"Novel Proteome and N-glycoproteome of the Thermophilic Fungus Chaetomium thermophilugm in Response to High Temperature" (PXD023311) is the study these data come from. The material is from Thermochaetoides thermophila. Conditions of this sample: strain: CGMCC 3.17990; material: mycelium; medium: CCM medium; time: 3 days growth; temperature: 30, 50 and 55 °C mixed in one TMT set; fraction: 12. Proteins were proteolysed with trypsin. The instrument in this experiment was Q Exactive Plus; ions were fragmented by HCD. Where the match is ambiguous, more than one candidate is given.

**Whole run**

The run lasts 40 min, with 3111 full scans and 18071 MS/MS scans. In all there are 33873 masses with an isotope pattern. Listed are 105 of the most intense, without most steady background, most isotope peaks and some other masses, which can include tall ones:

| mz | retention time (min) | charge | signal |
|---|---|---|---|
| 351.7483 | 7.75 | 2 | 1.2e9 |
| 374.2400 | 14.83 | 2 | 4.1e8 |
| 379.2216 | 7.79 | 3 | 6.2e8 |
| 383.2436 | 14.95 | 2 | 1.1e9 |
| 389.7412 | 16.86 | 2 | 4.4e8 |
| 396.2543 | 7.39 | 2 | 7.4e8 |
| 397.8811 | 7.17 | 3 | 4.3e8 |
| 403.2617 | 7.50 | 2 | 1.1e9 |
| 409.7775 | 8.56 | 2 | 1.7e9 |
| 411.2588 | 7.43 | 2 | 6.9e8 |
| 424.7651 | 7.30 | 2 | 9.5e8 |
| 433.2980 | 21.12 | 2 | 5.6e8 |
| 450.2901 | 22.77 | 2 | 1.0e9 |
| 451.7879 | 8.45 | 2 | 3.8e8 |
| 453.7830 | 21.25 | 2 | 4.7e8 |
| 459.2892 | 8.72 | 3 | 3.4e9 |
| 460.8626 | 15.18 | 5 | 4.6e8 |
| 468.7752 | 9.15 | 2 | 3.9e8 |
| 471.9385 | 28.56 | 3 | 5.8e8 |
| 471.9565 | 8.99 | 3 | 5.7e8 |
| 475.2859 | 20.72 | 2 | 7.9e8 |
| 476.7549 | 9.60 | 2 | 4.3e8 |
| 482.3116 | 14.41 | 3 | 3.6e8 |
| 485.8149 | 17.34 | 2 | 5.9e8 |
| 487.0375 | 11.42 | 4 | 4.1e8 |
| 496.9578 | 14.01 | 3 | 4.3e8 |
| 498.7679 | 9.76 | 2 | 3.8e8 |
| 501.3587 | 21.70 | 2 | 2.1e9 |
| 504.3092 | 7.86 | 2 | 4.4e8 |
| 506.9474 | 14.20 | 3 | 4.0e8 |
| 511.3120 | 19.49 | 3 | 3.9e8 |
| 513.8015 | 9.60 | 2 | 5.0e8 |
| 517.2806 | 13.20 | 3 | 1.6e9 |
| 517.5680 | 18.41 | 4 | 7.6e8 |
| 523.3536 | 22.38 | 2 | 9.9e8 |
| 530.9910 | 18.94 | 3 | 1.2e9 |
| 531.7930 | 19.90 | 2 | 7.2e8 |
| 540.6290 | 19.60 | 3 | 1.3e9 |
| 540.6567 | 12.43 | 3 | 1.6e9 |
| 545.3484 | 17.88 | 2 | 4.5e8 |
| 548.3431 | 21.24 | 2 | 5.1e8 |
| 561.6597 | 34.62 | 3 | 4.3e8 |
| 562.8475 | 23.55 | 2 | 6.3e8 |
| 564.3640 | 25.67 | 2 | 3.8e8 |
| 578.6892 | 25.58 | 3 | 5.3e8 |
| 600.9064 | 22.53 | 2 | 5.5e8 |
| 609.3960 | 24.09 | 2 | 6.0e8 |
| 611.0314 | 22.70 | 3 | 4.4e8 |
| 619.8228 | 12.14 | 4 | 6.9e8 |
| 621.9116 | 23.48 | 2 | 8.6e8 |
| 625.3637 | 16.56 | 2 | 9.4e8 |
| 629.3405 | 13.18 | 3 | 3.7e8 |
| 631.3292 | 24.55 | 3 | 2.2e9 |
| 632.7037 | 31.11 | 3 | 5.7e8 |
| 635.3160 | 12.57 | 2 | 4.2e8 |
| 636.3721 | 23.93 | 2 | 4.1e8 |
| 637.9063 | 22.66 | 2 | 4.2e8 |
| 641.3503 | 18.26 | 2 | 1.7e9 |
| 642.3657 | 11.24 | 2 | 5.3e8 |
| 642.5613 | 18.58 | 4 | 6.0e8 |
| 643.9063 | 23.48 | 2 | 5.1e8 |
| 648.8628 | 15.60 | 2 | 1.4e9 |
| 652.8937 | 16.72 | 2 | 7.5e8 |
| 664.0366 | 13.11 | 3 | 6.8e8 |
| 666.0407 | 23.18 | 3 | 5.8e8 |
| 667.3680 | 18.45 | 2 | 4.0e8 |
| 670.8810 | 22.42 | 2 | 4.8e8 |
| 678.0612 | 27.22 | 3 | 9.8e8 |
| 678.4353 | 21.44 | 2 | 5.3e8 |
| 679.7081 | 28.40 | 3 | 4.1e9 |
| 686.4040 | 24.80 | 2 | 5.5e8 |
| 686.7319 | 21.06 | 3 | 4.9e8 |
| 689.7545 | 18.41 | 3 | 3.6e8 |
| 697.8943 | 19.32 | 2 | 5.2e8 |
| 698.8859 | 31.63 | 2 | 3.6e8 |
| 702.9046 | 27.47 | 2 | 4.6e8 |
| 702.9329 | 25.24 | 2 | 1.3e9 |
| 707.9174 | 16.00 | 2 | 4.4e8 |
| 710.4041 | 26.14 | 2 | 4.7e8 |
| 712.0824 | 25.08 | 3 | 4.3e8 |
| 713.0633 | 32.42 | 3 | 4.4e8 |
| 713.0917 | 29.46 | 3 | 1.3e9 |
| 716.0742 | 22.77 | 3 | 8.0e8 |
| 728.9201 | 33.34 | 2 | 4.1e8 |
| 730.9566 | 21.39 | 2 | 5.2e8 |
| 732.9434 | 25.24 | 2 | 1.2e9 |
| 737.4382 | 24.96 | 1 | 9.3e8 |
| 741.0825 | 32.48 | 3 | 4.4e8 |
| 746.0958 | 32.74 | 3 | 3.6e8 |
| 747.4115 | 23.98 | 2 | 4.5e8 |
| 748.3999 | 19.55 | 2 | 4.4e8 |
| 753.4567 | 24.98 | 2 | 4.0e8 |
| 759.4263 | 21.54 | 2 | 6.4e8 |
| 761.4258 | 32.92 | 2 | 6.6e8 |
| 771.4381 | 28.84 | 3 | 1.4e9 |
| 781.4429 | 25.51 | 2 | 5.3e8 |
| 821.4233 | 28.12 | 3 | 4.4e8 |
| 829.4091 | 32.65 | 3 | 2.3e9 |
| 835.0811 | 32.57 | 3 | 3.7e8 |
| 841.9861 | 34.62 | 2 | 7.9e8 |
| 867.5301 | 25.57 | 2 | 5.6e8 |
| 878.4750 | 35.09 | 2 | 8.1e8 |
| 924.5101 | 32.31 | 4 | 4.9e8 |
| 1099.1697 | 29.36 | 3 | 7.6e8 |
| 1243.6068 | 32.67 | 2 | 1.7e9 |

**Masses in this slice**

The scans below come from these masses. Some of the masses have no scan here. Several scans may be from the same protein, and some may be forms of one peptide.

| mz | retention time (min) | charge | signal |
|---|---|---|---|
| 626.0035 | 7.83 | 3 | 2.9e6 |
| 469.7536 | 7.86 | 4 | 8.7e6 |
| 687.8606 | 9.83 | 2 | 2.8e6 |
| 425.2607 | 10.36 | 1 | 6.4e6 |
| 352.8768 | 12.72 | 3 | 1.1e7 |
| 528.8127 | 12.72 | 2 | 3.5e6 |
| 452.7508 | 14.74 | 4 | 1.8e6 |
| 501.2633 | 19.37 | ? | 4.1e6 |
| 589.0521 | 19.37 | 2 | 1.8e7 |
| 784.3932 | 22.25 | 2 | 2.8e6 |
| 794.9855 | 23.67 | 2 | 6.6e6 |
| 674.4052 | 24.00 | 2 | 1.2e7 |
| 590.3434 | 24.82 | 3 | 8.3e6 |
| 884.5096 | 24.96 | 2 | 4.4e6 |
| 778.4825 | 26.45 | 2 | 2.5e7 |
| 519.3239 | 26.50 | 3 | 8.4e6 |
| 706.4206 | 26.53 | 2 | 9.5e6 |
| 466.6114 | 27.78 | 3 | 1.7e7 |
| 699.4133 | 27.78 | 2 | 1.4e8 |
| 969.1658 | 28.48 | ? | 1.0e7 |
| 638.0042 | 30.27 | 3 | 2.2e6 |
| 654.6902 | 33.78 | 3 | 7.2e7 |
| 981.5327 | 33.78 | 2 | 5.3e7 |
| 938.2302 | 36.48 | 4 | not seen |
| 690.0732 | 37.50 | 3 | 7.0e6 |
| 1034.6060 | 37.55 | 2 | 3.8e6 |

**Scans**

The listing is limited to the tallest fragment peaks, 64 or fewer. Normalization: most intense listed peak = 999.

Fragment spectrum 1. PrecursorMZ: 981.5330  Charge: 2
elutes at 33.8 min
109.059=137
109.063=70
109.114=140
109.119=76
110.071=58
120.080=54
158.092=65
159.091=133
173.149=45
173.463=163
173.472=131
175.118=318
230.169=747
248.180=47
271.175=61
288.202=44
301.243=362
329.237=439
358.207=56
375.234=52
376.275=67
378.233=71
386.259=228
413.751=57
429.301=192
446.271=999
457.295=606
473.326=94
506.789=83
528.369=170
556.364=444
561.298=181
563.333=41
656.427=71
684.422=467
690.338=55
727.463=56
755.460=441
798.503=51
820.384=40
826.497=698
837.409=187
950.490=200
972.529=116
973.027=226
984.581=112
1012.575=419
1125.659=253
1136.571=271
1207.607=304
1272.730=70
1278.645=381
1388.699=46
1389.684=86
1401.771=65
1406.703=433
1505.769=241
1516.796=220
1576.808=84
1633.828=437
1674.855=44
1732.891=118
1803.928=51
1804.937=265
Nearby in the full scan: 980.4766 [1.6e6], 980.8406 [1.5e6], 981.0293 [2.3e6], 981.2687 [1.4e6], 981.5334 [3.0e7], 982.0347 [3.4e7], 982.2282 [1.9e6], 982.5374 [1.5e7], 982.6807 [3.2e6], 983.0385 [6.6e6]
Sequence: [TMT6plex]-VGAVQAAWIFEDASLR (near certain, 99%)
Peak assignments:
  120.08 Imm-F
  158.09 y1-NH3
  159.09 Imm-W
  175.12 y1
  230.17 intact tag
  271.18 y2-NH3
  288.20 y2
  301.24 a1
  329.24 b1
  358.21 y3-NH3
  375.23 y3
  386.26 b2
  429.30 a3
  446.27 y4
  457.30 b3
  528.37 a4
  556.36 b4
  561.30 y5
  656.43 a5
  684.42 b5
  690.34 y6
  727.46 a6
  755.46 b6
  798.50 a7
  820.38 y7-NH3
  826.50 b7
  837.41 y7
  950.49 y8
  972.53 p-H2O 2+
  973.03 p-NH3 2+
  984.58 a8
  1012.58 b8
  1125.66 b9
  1136.57 y9
  1207.61 y10
  1272.73 b10
  1278.65 y11
  1388.70 y12-H2O
  1389.68 y12-NH3
  1401.77 b11
  1406.70 y12
  1505.77 y13
  1516.80 b12
  1576.81 y14
  1633.83 y15
  1674.86 b14

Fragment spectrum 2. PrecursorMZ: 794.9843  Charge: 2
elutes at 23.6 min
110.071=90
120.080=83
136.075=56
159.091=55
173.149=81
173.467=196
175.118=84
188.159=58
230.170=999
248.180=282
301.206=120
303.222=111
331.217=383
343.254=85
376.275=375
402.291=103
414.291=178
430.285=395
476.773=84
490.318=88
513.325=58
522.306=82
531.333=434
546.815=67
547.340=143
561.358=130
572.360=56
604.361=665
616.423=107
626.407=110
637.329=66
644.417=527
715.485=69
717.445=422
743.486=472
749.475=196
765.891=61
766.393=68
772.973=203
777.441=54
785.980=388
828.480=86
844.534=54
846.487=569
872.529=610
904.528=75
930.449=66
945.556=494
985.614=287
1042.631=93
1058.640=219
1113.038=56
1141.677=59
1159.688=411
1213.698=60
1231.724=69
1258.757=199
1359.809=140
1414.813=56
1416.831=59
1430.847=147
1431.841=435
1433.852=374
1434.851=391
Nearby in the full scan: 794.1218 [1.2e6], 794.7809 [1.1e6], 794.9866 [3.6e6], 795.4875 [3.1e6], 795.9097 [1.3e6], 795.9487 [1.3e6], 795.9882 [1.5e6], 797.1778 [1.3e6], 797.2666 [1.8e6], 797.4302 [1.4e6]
Sequence: [TMT6plex]-TVTLVEIGGNK[TMT6plex] (near certain, 99%)
Peak assignments:
  230.17 intact tag
  303.22 a1
  331.22 b1
  376.28 y1
  402.29 a2
  430.29 b2
  490.32 y2
  513.33 b3-H2O
  531.33 b3
  547.34 y3
  604.36 y4
  616.42 a4
  626.41 b4-H2O
  644.42 b4
  717.45 y5
  743.49 b5
  785.98 p-H2O 2+
  828.48 y6-H2O
  844.53 a6
  846.49 y6
  872.53 b6
  945.56 y7
  985.61 b7
  1042.63 b8
  1058.64 y8
  1141.68 y9-H2O
  1159.69 y9
  1213.70 b10
  1258.76 y10

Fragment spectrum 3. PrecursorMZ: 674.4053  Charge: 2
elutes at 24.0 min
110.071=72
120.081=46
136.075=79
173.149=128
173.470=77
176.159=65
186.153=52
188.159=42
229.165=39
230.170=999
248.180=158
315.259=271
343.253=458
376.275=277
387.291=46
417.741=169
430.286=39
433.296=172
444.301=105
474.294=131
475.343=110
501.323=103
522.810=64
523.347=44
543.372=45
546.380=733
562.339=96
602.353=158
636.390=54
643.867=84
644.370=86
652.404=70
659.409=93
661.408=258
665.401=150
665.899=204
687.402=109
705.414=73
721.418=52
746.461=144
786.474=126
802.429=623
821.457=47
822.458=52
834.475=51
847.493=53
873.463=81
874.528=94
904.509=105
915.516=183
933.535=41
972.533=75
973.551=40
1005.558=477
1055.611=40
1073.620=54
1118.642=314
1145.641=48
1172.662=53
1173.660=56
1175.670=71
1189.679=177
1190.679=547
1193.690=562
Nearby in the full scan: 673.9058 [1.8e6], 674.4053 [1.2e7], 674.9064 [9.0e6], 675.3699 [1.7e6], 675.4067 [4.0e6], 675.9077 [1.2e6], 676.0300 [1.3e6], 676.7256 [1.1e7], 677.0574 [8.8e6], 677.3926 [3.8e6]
Sequence: [TMT6plex]-LTGWN[Deamidated]AVK[TMT6plex] (near certain, 99%)
Peak assignments:
  230.17 intact tag
  315.26 a1
  343.25 b1
  376.28 y1
  444.30 b2
  475.34 y2
  501.32 b3
  546.38 y3
  659.41 a4
  661.41 y4
  665.40 p-H2O 2+
  665.90 p-H2O 2+ 13C
  687.40 b4
  802.43 b5
  847.49 y5
  873.46 b6
  904.51 y6
  972.53 b7
  1005.56 y7

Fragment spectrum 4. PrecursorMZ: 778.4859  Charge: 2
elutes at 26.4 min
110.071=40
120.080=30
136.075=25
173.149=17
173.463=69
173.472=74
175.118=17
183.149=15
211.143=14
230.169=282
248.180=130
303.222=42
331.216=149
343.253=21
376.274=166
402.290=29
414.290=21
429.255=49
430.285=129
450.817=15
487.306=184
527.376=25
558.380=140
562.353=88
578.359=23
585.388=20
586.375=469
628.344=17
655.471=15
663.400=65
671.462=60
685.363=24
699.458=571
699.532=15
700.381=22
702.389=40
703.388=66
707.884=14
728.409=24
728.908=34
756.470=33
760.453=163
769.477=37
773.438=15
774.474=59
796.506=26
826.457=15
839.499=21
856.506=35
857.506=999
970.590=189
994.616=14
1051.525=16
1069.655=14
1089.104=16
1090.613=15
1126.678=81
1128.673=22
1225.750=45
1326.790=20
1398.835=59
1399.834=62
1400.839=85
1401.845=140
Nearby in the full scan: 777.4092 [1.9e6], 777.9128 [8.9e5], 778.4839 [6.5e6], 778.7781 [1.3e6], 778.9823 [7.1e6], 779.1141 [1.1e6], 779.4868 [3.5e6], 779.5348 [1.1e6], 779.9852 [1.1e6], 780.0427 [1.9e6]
Sequence: [TMT6plex]-TVGVLPPTWK[TMT6plex] (near certain, 99%)
Peak assignments:
  183.15 int. LP-CO
  211.14 int. LP
  230.17 intact tag
  303.22 a1
  331.22 b1
  376.27 y1
  402.29 a2
  429.26 y5 2+
  430.29 b2
  487.31 b3
  558.38 a4
  562.35 y2
  586.38 b4
  663.40 y3
  671.46 a5
  699.46 b5
  760.45 y4
  769.48 p-H2O 2+
  796.51 b6
  839.50 y5-H2O
  857.51 y5
  970.59 y6
  994.62 b8
  1069.66 y7
  1126.68 y8
  1225.75 y9

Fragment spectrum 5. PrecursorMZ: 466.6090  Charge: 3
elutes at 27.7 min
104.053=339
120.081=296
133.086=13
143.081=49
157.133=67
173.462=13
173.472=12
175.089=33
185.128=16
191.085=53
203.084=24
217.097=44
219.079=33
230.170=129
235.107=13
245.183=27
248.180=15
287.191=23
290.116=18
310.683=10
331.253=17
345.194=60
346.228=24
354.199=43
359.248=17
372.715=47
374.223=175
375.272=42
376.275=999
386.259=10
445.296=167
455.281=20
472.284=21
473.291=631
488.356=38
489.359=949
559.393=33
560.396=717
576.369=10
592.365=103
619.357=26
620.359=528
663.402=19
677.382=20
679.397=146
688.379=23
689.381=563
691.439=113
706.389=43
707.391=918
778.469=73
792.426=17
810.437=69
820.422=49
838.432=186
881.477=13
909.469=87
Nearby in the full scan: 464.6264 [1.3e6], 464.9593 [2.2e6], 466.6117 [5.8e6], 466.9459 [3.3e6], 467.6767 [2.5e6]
Sequence: [TMT6plex]-GSVFSMALK[TMT6plex] (very likely, 90%)
Peak assignments:
  104.05 Imm-M
  120.08 Imm-F
  157.13 int. AL-CO
  175.09 int. MA-CO
  185.13 int. AL
  191.09 int. SM-CO
  203.08 int. MA
  217.10 int. FS-H2O
  219.08 int. SM
  230.17 intact tag
  235.11 int. FS
  245.18 y2 2+
  287.19 b1
  290.12 int. SMA
  359.25 y1-NH3
  374.22 b2
  376.28 y1
  445.30 a3
  455.28 b3-H2O
  473.29 b3
  489.36 y2
  560.40 y3
  592.37 a4
  620.36 b4
  679.40 a5
  689.38 b5-H2O
  691.44 y4
  707.39 b5
  778.47 y5
  810.44 a6
  820.42 b6-H2O
  838.43 b6
  881.48 a7
  909.47 b7

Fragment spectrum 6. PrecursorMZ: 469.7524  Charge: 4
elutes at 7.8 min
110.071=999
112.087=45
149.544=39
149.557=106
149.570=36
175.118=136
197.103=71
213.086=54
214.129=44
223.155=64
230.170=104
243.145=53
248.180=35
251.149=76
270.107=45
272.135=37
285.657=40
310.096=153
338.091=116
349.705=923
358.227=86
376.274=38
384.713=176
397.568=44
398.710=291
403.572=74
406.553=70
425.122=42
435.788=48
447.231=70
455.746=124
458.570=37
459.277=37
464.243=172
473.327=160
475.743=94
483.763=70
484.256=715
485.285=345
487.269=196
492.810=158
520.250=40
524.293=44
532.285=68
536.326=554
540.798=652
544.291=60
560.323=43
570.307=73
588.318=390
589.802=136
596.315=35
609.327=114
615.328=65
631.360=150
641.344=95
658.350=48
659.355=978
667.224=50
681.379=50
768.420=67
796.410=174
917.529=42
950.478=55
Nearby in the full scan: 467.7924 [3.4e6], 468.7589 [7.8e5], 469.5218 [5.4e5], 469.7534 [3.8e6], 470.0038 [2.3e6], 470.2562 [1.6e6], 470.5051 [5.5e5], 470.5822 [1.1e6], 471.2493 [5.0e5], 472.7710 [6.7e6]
Sequence: [TMT6plex]-QETAHLGPDGRPVNR (near certain, 99%)
Peak assignments:
  110.07 Imm-H
  112.09 Imm-R-NH3
  175.12 y1
  213.09 int. PD
  214.13 int. GR
  223.16 int. HL-CO
  230.17 intact tag
  243.15 y4 2+
  251.15 int. HL
  270.11 int. GPD
  272.14 y2-NH3
  349.71 y6 2+
  358.23 b1
  398.71 b5 2+
  406.55 y11 3+
  447.23 y8-NH3 2+
  455.75 y8 2+
  459.28 a2
  475.74 y9-NH3 2+
  483.76 b7 2+
  484.26 y9 2+
  485.29 y4
  487.27 b2
  532.29 b8 2+
  540.80 y10 2+
  560.32 a3
  570.31 b3-H2O
  588.32 b3
  589.80 b9 2+
  609.33 y11 2+
  631.36 a4
  641.34 b4-H2O
  659.36 b4
  681.38 y6-NH3
  768.42 a5
  796.41 b5
  950.48 y9-NH3

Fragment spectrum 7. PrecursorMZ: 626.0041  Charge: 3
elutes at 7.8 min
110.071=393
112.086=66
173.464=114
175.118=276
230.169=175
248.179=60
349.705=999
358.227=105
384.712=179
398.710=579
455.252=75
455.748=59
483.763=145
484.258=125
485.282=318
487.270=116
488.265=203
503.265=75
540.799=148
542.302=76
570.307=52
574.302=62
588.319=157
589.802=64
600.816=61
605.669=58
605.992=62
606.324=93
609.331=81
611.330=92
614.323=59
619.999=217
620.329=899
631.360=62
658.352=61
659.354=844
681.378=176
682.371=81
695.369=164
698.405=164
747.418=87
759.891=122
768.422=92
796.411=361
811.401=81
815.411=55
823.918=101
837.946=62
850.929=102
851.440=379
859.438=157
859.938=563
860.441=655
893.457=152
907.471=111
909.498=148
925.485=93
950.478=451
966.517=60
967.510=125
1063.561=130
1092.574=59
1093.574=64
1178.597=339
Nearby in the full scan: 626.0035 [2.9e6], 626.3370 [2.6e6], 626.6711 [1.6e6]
The same neutral mass as scan 6, in a different charge state and at about the same time. Recurring here: that scan's b9 2+, y1, y4, y6 2+, y8 2+, y9 2+, y10 2+ and y11 2+.
Sequence: [TMT6plex]-QETAHLGPDGRPVNR (near certain, 99%)
Peak assignments:
  110.07 Imm-H
  112.09 Imm-R-NH3
  175.12 y1
  230.17 intact tag
  349.71 y6 2+
  358.23 b1
  398.71 b5 2+
  455.25 b6 2+
  455.75 y8 2+
  483.76 b7 2+
  484.26 y9 2+
  485.28 y4
  487.27 b2
  540.80 y10 2+
  570.31 b3-H2O
  588.32 b3
  589.80 b9 2+
  600.82 y11-NH3 2+
  609.33 y11 2+
  620.00 p-H2O 3+
  620.33 p-NH3 3+
  631.36 a4
  659.35 b4
  681.38 y6-NH3
  695.37 y13 2+
  698.41 y6
  759.89 y14 2+
  768.42 a5
  796.41 b5
  851.44 b14 2+
  893.46 y8-NH3
  909.50 b6
  950.48 y9-NH3
  966.52 b7
  967.51 y9
  1063.56 b8
  1178.60 b9

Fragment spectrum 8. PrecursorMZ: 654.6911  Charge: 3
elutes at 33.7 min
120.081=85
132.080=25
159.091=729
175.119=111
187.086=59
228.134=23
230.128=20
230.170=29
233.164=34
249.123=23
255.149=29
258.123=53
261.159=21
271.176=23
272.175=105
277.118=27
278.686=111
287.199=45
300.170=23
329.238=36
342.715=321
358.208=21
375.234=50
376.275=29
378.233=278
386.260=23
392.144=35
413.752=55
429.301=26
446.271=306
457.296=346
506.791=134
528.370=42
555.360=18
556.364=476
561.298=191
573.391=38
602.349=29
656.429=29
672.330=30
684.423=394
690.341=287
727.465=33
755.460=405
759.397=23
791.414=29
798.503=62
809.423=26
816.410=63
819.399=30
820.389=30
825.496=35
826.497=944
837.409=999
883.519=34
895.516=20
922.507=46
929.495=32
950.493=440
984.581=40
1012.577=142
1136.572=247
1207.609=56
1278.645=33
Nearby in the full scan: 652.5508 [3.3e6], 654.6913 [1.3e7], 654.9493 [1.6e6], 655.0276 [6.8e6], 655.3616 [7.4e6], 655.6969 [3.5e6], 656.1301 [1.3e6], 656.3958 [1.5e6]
Same neutral mass as scan 1, at another charge and at about the same time. Recurring here: that scan's y4, y5, y6, y7, y8, y9, y10 and y11.
Sequence: [TMT6plex]-VGAVQAAWIFEDASLR (near certain, 99%)
Peak assignments:
  120.08 Imm-F
  159.09 Imm-W
  175.12 y1
  228.13 int. VQ
  230.13 int. AW-CO
  230.17 intact tag
  233.16 int. IF-CO
  249.12 int. FE-CO
  258.12 int. AW
  261.16 int. IF
  271.18 y2-NH3
  272.18 int. WI-CO
  277.12 int. FE
  300.17 int. WI
  329.24 b1
  358.21 y3-NH3
  375.23 y3
  386.26 b2
  392.14 int. FED
  429.30 a3
  446.27 y4
  457.30 b3
  528.37 a4
  556.36 b4
  561.30 y5
  656.43 a5
  672.33 y6-H2O
  684.42 b5
  690.34 y6
  727.47 a6
  755.46 b6
  798.50 a7
  819.40 y7-H2O
  820.39 y7-NH3
  826.50 b7
  837.41 y7
  950.49 y8
  984.58 a8
  1012.58 b8
  1136.57 y9
  1207.61 y10
  1278.65 y11

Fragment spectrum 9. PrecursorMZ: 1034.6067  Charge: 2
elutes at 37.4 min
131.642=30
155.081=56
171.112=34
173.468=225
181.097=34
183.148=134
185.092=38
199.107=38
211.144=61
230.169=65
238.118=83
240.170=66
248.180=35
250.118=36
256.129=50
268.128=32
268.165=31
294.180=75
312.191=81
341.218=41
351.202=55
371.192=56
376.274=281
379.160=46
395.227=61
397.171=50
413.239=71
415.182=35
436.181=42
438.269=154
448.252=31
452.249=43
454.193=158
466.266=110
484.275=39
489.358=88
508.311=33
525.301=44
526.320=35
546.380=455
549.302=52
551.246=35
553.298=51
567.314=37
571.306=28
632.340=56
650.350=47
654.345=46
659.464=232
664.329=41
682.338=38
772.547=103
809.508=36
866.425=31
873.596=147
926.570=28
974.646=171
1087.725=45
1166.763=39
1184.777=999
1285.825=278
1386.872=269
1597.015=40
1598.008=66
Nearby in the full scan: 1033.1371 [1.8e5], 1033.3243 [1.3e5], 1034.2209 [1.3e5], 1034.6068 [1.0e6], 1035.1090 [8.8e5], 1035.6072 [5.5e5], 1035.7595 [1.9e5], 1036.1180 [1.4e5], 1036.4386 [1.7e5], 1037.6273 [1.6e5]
Sequence: [Acetyl]-SSPTGPITTPLTTLLGIK[TMT6plex] (near certain, 99%)
Peak assignments:
  155.08 int. GP
  171.11 int. LG
  181.10 int. PT-H2O
  183.15 int. PI-CO
  185.09 int. SP
  199.11 int. PT
  211.14 int. PI
  230.17 intact tag
  238.12 int. PTG-H2O
  256.13 int. PTG
  268.17 int. GPI
  294.18 int. PIT-H2O
  312.19 int. PIT
  376.27 y1
  397.17 b4-H2O
  413.24 int. PITT
  415.18 b4
  454.19 b5-H2O
  466.27 int. PTGPI
  489.36 y2
  526.32 int. PLTTL
  546.38 y3
  551.25 b6-H2O
  567.31 int. PTGPIT
  654.35 a7
  659.46 y4
  664.33 b7-H2O
  682.34 b7
  772.55 y5
  866.43 b9-H2O
  873.60 y6
  926.57 y16 2+
  974.65 y7
  1087.73 y8
  1166.76 y9-H2O
  1184.78 y9
  1285.83 y10
  1386.87 y11
  1597.02 y13
  1598.01 y13 13C

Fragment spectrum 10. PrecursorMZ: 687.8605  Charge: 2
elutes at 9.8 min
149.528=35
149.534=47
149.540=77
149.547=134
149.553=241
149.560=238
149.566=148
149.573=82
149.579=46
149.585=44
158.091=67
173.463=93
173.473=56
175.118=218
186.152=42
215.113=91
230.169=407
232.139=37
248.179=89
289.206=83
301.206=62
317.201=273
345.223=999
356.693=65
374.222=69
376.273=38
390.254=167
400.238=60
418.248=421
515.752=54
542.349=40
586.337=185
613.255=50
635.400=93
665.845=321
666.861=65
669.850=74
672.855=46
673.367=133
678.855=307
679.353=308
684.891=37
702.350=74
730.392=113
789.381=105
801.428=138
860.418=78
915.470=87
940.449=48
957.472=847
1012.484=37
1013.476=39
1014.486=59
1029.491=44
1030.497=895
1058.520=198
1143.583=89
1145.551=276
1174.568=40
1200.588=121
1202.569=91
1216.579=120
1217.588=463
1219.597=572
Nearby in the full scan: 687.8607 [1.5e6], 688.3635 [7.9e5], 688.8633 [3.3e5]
Sequence: [TMT6plex]-STPASGANDLGR (near certain, 99%)
Peak assignments:
  158.09 y1-NH3
  175.12 y1
  215.11 y2-NH3
  230.17 intact tag
  232.14 y2
  289.21 a1
  317.20 b1
  345.22 y3
  390.25 a2
  400.24 b2-H2O
  418.25 b2
  586.34 b4
  673.37 b5
  678.86 p-H2O 2+
  679.35 p-NH3 2+
  702.35 y7
  730.39 b6
  789.38 y8
  801.43 b7
  860.42 y9
  915.47 b8
  940.45 y10-NH3
  957.47 y10
  1012.48 b9-H2O
  1013.48 b9-NH3
  1030.50 b9
  1058.52 y11
  1143.58 b10

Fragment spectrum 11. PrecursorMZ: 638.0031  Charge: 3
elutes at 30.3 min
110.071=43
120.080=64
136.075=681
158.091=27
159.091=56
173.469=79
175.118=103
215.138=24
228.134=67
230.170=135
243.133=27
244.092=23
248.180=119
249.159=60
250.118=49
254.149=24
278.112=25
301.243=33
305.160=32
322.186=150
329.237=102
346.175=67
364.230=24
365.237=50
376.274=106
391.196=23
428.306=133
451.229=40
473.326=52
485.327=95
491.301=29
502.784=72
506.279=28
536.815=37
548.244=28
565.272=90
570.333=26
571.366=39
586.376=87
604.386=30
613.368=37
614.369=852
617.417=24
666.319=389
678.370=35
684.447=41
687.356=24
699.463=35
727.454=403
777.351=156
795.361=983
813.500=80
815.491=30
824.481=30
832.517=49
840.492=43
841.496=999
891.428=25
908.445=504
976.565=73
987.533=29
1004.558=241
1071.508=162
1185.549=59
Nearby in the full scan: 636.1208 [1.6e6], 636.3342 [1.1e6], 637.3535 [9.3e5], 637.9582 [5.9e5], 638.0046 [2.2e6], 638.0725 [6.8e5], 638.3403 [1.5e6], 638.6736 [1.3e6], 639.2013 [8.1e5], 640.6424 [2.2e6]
Sequence: [TMT6plex]-VVGELNYIETNEFR (near certain, 99%)
Peak assignments:
  120.08 Imm-F
  136.08 Imm-Y
  158.09 y1-NH3
  175.12 y1
  215.14 int. EL-CO
  228.13 int. LN
  230.17 intact tag
  243.13 int. EL
  244.09 int. NE
  250.12 int. NY-CO
  278.11 int. NY
  301.24 a1
  305.16 y2-NH3
  322.19 y2
  329.24 b1
  391.20 int. LNY
  428.31 b2
  451.23 y3
  485.33 b3
  548.24 y4-NH3
  565.27 y4
  586.38 a4
  614.37 b4
  666.32 y5
  699.46 a5
  727.45 b5
  777.35 y6-H2O
  795.36 y6
  813.50 a6
  841.50 b6
  908.45 y7
  976.57 a7
  987.53 b7-NH3
  1004.56 b7
  1071.51 y8
  1185.55 y9

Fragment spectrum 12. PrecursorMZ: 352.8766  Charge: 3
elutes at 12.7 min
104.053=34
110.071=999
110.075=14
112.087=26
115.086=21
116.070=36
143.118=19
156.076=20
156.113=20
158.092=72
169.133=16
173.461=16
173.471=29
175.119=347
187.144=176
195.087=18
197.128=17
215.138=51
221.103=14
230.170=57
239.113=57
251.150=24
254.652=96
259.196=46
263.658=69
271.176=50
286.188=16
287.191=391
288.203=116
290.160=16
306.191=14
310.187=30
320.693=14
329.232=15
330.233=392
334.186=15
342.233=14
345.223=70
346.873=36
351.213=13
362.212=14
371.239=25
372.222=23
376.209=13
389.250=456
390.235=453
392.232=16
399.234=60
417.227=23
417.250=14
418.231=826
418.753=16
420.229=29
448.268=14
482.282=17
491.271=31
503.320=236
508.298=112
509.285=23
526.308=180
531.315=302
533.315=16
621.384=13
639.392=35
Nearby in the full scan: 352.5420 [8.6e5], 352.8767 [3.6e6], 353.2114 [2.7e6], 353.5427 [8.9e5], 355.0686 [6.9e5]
Sequence: [TMT6plex]-GMLHTLR (near certain, 99%)
Peak assignments:
  104.05 Imm-M
  110.07 Imm-H
  112.09 Imm-R-NH3
  158.09 y1-NH3
  175.12 y1
  187.14 int. TL-CO
  197.13 int. TL-H2O
  215.14 int. TL
  221.10 int. HT-H2O
  230.17 intact tag
  239.11 int. HT
  251.15 int. LH
  254.65 y4-H2O 2+
  259.20 a1
  263.66 y4 2+
  271.18 y2-NH3
  287.19 b1
  288.20 y2
  346.87 p-H2O 3+
  371.24 y3-H2O
  372.22 y3-NH3
  376.21 b5-H2O 2+
  389.25 y3
  390.24 a2
  418.23 b2
  503.32 a3
  508.30 y4-H2O
  509.29 y4-NH3
  526.31 y4
  531.32 b3
  621.38 y5-H2O
  639.39 y5

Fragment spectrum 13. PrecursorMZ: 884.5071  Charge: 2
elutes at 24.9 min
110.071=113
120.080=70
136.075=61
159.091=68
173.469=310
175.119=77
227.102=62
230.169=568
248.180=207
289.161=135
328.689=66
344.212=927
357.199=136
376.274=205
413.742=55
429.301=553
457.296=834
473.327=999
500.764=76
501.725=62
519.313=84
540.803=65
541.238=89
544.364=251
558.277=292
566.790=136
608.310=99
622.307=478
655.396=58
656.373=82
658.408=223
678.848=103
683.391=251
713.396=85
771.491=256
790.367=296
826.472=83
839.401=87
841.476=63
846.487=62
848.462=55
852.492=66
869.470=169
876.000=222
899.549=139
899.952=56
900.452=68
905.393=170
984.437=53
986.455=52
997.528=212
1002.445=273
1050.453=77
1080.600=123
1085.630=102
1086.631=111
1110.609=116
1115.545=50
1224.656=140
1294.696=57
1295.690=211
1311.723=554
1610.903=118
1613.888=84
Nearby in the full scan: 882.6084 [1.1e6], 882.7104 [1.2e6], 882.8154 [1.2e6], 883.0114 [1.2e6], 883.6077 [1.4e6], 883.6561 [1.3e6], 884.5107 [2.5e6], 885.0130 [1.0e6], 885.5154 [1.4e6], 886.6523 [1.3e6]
Sequence: [TMT6plex]-NIPEWQLNAPK[TMT6plex] (near certain, 99%)
Peak assignments:
  159.09 Imm-W
  227.10 int. PE
  230.17 intact tag
  344.21 b1
  376.27 y1
  429.30 a2
  457.30 b2
  473.33 y2
  541.24 int. PEWQ
  544.36 y3
  655.40 a4
  658.41 y4
  683.39 b4
  771.49 y5
  841.48 a5
  869.47 b5
  876.00 p-NH3 2+
  899.55 y6
  997.53 b6
  1085.63 y7
  1086.63 y7 13C
  1110.61 b7
  1224.66 b8
  1294.70 y9-NH3
  1295.69 b9
  1311.72 y9

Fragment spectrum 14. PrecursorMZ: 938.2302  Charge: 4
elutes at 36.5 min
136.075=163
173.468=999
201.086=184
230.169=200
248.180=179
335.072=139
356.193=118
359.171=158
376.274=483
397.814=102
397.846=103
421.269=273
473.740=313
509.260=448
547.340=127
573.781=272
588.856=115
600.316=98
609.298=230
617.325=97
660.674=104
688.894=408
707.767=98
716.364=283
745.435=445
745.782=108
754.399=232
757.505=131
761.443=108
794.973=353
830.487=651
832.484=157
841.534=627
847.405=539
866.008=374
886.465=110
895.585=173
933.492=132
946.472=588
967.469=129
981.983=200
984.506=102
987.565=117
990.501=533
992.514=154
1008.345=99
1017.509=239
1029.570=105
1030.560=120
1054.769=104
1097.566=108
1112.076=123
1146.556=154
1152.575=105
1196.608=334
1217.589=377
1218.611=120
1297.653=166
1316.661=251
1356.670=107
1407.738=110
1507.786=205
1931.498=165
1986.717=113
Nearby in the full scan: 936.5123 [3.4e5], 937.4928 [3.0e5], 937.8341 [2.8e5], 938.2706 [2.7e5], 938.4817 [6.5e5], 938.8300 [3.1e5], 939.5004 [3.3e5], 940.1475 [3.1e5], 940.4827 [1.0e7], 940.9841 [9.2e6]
Sequence: [TMT6plex]-EIEDMVAEAVQINVPFNNPITGFC[Carbamidomethyl]AFTHK[TMT6plex] (near certain, 99%)
Peak assignments:
  230.17 intact tag
  356.19 int. QIN
  359.17 int. PFN
  376.27 y1
  660.67 y15 3+
  716.36 b4
  754.40 y11 2+
  761.44 y4
  832.48 y5
  847.41 b5
  946.47 b6
  981.98 y15-NH3 2+
  990.50 y15 2+
  992.51 y6
  1017.51 b7
  1146.56 b8
  1196.61 y8
  1217.59 b9
  1297.65 y9
  1316.66 b10
  1507.79 y11

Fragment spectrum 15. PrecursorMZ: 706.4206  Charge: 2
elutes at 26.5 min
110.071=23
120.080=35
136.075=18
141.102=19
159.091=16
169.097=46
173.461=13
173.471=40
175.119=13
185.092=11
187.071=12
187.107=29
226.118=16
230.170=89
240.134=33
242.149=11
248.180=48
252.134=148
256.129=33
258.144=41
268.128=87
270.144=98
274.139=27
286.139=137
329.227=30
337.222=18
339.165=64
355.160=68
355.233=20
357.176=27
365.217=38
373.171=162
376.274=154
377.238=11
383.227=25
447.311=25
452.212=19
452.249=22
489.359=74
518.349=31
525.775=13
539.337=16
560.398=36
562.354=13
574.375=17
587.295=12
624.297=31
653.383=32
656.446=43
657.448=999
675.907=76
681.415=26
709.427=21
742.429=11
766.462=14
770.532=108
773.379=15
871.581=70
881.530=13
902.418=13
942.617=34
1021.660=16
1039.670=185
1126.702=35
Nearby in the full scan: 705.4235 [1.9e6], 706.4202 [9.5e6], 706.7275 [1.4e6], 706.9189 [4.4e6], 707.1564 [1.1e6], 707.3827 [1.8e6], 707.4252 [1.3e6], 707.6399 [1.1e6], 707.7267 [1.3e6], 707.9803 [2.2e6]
Sequence: [Acetyl]-GSVSPATLPALK[TMT6plex] (near certain, 99%)
Peak assignments:
  141.10 int. PA-CO
  169.10 int. PA
  185.09 int. SP
  187.07 b2
  187.11 int. SV
  230.17 intact tag
  252.13 int. PAT-H2O
  256.13 int. SPA
  258.14 a3
  268.13 b3-H2O
  270.14 int. PAT
  274.14 int. SVS
  286.14 b3
  355.16 b4-H2O
  357.18 int. SPAT
  373.17 b4
  376.27 y1
  383.23 int. PATL
  452.21 b5-H2O
  489.36 y2
  560.40 y3
  624.30 b7-H2O
  657.45 y4
  770.53 y5
  871.58 y6
  942.62 y7
  1021.66 y8-H2O
  1039.67 y8
  1126.70 y9

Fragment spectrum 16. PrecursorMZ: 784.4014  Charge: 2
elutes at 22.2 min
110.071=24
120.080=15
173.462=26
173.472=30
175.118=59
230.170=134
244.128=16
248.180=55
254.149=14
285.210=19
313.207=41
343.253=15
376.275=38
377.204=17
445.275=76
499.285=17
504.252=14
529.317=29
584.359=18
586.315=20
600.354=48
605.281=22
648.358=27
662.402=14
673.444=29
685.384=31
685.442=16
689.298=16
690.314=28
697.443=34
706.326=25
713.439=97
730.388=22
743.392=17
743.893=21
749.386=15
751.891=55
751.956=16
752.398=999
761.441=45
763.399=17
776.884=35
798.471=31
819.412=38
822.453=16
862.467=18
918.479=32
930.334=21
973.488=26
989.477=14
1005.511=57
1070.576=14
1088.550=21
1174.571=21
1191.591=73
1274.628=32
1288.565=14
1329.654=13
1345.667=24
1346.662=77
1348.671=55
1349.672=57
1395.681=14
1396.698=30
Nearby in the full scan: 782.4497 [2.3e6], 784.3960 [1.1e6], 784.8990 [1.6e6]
Sequence: [TMT6plex]-M[Oxidation]WSVITGNC[Carbamidomethyl]VR (very likely, 90%)
Peak assignments:
  175.12 y1
  230.17 intact tag
  377.20 b1
  499.29 b2-CH4SO
  586.32 b3-CH4SO
  605.28 y5
  685.38 b4-CH4SO
  689.30 y6-NH3
  706.33 y6
  749.39 b4
  752.40 p-CH4SO 2+
  798.47 b5-CH4SO
  819.41 y7
  862.47 b5
  918.48 y8
  1005.51 y9
  1070.58 b8-CH4SO
  1174.57 y10-NH3
  1191.59 y10

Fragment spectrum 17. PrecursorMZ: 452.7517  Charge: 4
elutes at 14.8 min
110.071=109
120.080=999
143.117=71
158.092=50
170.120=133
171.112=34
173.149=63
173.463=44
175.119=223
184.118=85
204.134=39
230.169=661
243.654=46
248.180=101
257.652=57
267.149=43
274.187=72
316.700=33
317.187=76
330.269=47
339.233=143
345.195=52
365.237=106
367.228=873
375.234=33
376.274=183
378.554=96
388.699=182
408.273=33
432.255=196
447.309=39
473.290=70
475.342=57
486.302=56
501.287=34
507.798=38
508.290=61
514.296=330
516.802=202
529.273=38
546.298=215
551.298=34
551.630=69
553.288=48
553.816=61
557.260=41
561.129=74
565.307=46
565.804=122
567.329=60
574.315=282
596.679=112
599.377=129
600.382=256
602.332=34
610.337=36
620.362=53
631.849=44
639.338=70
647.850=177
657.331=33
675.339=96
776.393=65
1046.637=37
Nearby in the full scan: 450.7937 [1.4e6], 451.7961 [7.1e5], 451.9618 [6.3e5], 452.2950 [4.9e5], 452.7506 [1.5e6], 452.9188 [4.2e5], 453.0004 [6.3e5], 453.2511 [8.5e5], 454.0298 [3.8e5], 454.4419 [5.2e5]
Sequence: [TMT6plex]-HFFDK[TMT6plex]ENGTVR (near certain, 99%)
Peak assignments:
  110.07 Imm-H
  120.08 Imm-F
  158.09 y1-NH3
  175.12 y1
  184.12 b1 2+
  230.17 intact tag
  257.65 b2 2+
  274.19 y2
  339.23 a1
  367.23 b1
  375.23 y3
  378.55 b5 3+
  388.70 b4 2+
  432.26 y4
  473.29 int. DK[TMT6plex]
  486.30 a2
  507.80 y7-H2O 2+
  508.29 y7-NH3 2+
  514.30 b2
  516.80 y7 2+
  529.27 y5-NH3
  546.30 y5
  565.31 y8-H2O 2+
  565.80 y8-NH3 2+
  567.33 b5 2+
  574.32 y8 2+
  602.33 int. DK[TMT6plex]E
  620.36 int. FDK[TMT6plex]
  631.85 b6 2+
  639.34 y9-NH3 2+
  647.85 y9 2+
  657.33 y6-H2O
  675.34 y6
  776.39 b4

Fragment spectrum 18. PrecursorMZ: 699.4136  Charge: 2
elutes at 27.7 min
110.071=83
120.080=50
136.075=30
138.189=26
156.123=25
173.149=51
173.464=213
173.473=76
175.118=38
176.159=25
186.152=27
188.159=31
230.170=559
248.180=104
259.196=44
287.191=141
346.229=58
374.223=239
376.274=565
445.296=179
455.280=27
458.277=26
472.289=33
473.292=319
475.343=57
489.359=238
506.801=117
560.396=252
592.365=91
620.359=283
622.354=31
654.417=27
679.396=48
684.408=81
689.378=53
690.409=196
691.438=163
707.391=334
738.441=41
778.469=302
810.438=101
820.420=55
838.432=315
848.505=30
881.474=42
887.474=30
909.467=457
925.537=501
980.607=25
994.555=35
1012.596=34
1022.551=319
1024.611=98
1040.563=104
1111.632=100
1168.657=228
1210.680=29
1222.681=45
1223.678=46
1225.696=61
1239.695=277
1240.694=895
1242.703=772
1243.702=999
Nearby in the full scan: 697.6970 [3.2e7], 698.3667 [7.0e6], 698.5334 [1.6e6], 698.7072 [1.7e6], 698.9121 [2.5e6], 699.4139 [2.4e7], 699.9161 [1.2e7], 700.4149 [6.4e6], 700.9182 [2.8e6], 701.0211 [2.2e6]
The same neutral mass as scan 5, at another charge and at about the same time. The peaks in common include that scan's b5, b6, b7, y1, y2, y3, y4 and y5.
Sequence: [TMT6plex]-GSVFSMALK[TMT6plex] (near certain, 99%)
Peak assignments:
  120.08 Imm-F
  230.17 intact tag
  259.20 a1
  287.19 b1
  374.22 b2
  376.27 y1
  445.30 a3
  455.28 b3-H2O
  473.29 b3
  489.36 y2
  560.40 y3
  592.37 a4
  620.36 b4
  679.40 a5
  689.38 b5-H2O
  690.41 p-H2O 2+
  691.44 y4
  707.39 b5
  778.47 y5
  810.44 a6
  820.42 b6-H2O
  838.43 b6
  881.47 a7
  909.47 b7
  925.54 y6
  994.56 a8
  1022.55 b8
  1024.61 y7
  1111.63 y8

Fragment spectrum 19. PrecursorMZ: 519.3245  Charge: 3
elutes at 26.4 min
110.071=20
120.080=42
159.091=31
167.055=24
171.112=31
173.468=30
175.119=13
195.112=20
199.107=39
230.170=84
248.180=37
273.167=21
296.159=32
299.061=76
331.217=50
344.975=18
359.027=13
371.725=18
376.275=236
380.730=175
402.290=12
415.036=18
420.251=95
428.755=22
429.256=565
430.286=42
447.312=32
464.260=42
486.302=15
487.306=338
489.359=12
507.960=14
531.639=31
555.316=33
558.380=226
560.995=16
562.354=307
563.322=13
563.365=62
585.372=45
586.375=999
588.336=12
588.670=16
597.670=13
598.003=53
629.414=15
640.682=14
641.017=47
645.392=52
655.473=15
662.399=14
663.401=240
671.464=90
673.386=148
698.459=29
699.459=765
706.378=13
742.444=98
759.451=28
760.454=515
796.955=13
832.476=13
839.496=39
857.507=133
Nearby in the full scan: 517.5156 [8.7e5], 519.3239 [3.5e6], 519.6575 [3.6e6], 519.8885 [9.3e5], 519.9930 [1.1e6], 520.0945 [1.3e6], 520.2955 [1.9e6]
The same neutral mass as scan 4, at another charge and at about the same time. Shared peaks include scan 4's b4, b5, y1, y2, y3, y4, y5 and y5 2+.
Sequence: [TMT6plex]-TVGVLPPTWK[TMT6plex] (near certain, 99%)
Peak assignments:
  159.09 Imm-W
  171.11 int. PT-CO
  195.11 int. PP
  199.11 int. PT
  230.17 intact tag
  273.17 y2-NH3 2+
  296.16 int. PPT
  331.22 b1
  371.73 y4-H2O 2+
  376.28 y1
  380.73 y4 2+
  402.29 a2
  420.25 y5-H2O 2+
  429.26 y5 2+
  430.29 b2
  487.31 b3
  558.38 a4
  562.35 y2
  586.38 b4
  645.39 y3-H2O
  663.40 y3
  671.46 a5
  699.46 b5
  742.44 y4-H2O
  760.45 y4
  839.50 y5-H2O
  857.51 y5

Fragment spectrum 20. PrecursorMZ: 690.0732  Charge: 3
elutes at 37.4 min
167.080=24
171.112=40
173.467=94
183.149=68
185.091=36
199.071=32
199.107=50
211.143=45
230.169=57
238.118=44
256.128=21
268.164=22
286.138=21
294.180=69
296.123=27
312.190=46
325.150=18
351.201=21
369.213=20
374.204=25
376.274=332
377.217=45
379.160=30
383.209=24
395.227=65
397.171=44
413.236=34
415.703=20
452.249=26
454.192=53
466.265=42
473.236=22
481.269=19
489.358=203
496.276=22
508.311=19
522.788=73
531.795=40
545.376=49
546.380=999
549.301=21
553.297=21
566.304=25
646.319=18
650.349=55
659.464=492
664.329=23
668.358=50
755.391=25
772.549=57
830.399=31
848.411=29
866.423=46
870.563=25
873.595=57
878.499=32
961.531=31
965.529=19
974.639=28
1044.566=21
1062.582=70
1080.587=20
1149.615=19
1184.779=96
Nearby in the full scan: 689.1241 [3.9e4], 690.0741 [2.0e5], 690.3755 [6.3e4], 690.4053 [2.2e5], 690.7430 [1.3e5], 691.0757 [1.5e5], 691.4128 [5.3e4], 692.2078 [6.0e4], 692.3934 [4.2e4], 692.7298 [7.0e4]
Same neutral mass as scan 9, in a different charge state and at about the same time. Shared peaks include scan 9's y1, y2, y3, y4, y5, y6, y7 and y9.
Sequence: [Acetyl]-SSPTGPITTPLTTLLGIK[TMT6plex] (very likely, 90%)
Peak assignments:
  167.08 int. SP-H2O
  171.11 int. LG
  183.15 int. PI-CO
  185.09 int. SP
  199.07 b2-H2O
  199.11 int. PT
  211.14 int. PI
  230.17 intact tag
  238.12 int. PTG-H2O
  256.13 int. PTG
  268.16 int. GPI
  286.14 a3
  294.18 int. PIT-H2O
  296.12 b3-H2O
  312.19 int. PIT
  369.21 int. TGPI
  376.27 y1
  397.17 b4-H2O
  413.24 int. PITT
  454.19 b5-H2O
  466.27 int. PTGPI
  489.36 y2
  546.38 y3
  659.46 y4
  664.33 b7-H2O
  772.55 y5
  866.42 b9-H2O
  873.60 y6
  974.64 y7
  1184.78 y9

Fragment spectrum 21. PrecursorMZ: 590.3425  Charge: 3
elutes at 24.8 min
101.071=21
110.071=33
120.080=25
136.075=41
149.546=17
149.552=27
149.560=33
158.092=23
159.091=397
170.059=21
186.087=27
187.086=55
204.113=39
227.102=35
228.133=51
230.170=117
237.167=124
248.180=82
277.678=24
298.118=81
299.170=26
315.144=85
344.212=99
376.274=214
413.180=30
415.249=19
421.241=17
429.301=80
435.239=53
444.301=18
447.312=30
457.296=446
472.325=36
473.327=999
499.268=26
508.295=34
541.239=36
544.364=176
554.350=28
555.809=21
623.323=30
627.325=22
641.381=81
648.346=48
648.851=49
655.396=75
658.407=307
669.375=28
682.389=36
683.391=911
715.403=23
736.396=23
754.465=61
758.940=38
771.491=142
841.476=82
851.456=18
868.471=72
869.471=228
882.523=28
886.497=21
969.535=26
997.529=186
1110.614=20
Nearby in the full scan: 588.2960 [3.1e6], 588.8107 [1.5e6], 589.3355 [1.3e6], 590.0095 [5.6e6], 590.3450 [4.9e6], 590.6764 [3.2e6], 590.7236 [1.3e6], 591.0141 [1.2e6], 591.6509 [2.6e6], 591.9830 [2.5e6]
Sequence: [TMT6plex]-NIPEWQLNAPK[TMT6plex] with an M+1 precursor (near certain, 99%)
Peak assignments:
  101.07 Imm-Q
  158.09 int. NA-CO
  159.09 Imm-W
  186.09 int. NA
  227.10 int. PE
  228.13 int. LN
  230.17 intact tag
  237.17 y2 2+
  299.17 int. LNA
  315.14 int. WQ
  344.21 b1
  376.27 y1
  413.18 int. PEW
  429.30 a2
  457.30 b2
  473.33 y2
  541.24 int. PEWQ
  544.36 y3
  554.35 b3
  641.38 y4-NH3
  655.40 a4
  658.41 y4
  683.39 b4
  754.47 y5-NH3
  771.49 y5
  841.48 a5
  851.46 b5-H2O
  869.47 b5
  882.52 y6-NH3
  969.54 a6
  997.53 b6
  1110.61 b7

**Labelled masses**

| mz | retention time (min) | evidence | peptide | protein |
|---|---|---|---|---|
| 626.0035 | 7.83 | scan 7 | [TMT6plex]-QETAHLGPDGRPVNR | Transcription initiation factor TFIID subunit-like protein (G0SH10) |
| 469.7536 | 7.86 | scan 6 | [TMT6plex]-QETAHLGPDGRPVNR | Transcription initiation factor TFIID subunit-like protein (G0SH10) |
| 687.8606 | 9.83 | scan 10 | [TMT6plex]-STPASGANDLGR | Meiotically up-regulated protein Msb1/Mug8 domain-containing protein (G0SCJ0) |
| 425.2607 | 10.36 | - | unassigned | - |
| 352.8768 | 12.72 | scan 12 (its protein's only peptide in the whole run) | [TMT6plex]-GMLHTLR | RING-type E3 ubiquitin transferase (G0SGB7) (rests on one peptide) |
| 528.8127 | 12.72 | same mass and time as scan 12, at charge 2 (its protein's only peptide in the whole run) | [TMT6plex]-GMLHTLR | RING-type E3 ubiquitin transferase (G0SGB7) (rests on one peptide) |
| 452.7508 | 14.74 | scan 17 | [TMT6plex]-HFFDK[TMT6plex]ENGTVR | Meiotically up-regulated protein Msb1/Mug8 domain-containing protein (G0SCJ0) |
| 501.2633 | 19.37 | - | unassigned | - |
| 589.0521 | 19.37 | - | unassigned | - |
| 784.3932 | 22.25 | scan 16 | [TMT6plex]-M[Oxidation]WSVITGNC[Carbamidomethyl]VR | Transcription initiation factor TFIID subunit-like protein (G0SH10) |
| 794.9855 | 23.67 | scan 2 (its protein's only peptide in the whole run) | [TMT6plex]-TVTLVEIGGNK[TMT6plex] | Urease (G0SF25) (rests on one peptide) |
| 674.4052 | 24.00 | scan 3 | [TMT6plex]-LTGWN[Deamidated]AVK[TMT6plex] | homocitrate synthase (G0S969) |
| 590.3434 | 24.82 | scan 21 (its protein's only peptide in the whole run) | [TMT6plex]-NIPEWQLNAPK[TMT6plex] with an M+1 precursor | Uncharacterized protein (G0RYA0) (rests on one peptide) |
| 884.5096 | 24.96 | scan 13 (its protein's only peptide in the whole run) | [TMT6plex]-NIPEWQLNAPK[TMT6plex] | Uncharacterized protein (G0RYA0) (rests on one peptide) |
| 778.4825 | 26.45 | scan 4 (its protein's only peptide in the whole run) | [TMT6plex]-TVGVLPPTWK[TMT6plex] | 40S ribosomal protein S13-like protein (G0RZM9) (rests on one peptide) |
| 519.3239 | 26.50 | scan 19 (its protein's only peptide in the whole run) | [TMT6plex]-TVGVLPPTWK[TMT6plex] | 40S ribosomal protein S13-like protein (G0RZM9) (rests on one peptide) |
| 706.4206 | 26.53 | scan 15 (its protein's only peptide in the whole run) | [Acetyl]-GSVSPATLPALK[TMT6plex] | Phosphatase-like protein (G0S7P6) (rests on one peptide) |
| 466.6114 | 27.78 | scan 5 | [TMT6plex]-GSVFSMALK[TMT6plex] | Aminopeptidase (G0SGR7) |
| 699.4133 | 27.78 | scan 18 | [TMT6plex]-GSVFSMALK[TMT6plex] | Aminopeptidase (G0SGR7) |
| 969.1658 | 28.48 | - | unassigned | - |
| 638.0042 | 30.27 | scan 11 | [TMT6plex]-VVGELNYIETNEFR | Aminopeptidase (G0SGR7) |
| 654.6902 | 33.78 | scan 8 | [TMT6plex]-VGAVQAAWIFEDASLR | Aminopeptidase (G0SGR7) |
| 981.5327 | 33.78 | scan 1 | [TMT6plex]-VGAVQAAWIFEDASLR | Aminopeptidase (G0SGR7) |
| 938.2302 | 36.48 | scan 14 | [TMT6plex]-EIEDMVAEAVQINVPFNNPITGFC[Carbamidomethyl]AFTHK[TMT6plex] | homocitrate synthase (G0S969) |
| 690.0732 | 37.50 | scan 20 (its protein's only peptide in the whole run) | [Acetyl]-SSPTGPITTPLTTLLGIK[TMT6plex] | 2-nitropropane dioxygenase-like protein (G0SGG5) (rests on one peptide) |
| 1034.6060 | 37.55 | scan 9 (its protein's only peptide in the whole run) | [Acetyl]-SSPTGPITTPLTTLLGIK[TMT6plex] | 2-nitropropane dioxygenase-like protein (G0SGG5) (rests on one peptide) |

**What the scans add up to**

- Scans 1, 5, 8, 11 and 18: 3 peptides of Aminopeptidase (CTHT_0067310, G0SGR7, Chaetomium thermophilum). These scans cover residues 221-234, 625-640 and 714-722 of its 885 residues.
- Scans 3 and 14: 2 peptides of homocitrate synthase (CTHT_0044760, G0S969, Chaetomium thermophilum). These scans cover residues 293-321 and 356-363 of its 437 residues.
- Scans 6, 7 and 16: 2 peptides of Transcription initiation factor TFIID subunit-like protein (CTHT_0068280, G0SH10, Chaetomium thermophilum). These scans cover residues 69-83 and 565-575 of its 767 residues.
- Scans 10 and 17: 2 peptides of Meiotically up-regulated protein Msb1/Mug8 domain-containing protein (CTHT_0057410, G0SCJ0, Chaetomium thermophilum). These scans cover residues 87-97 and 388-399 of its 1063 residues.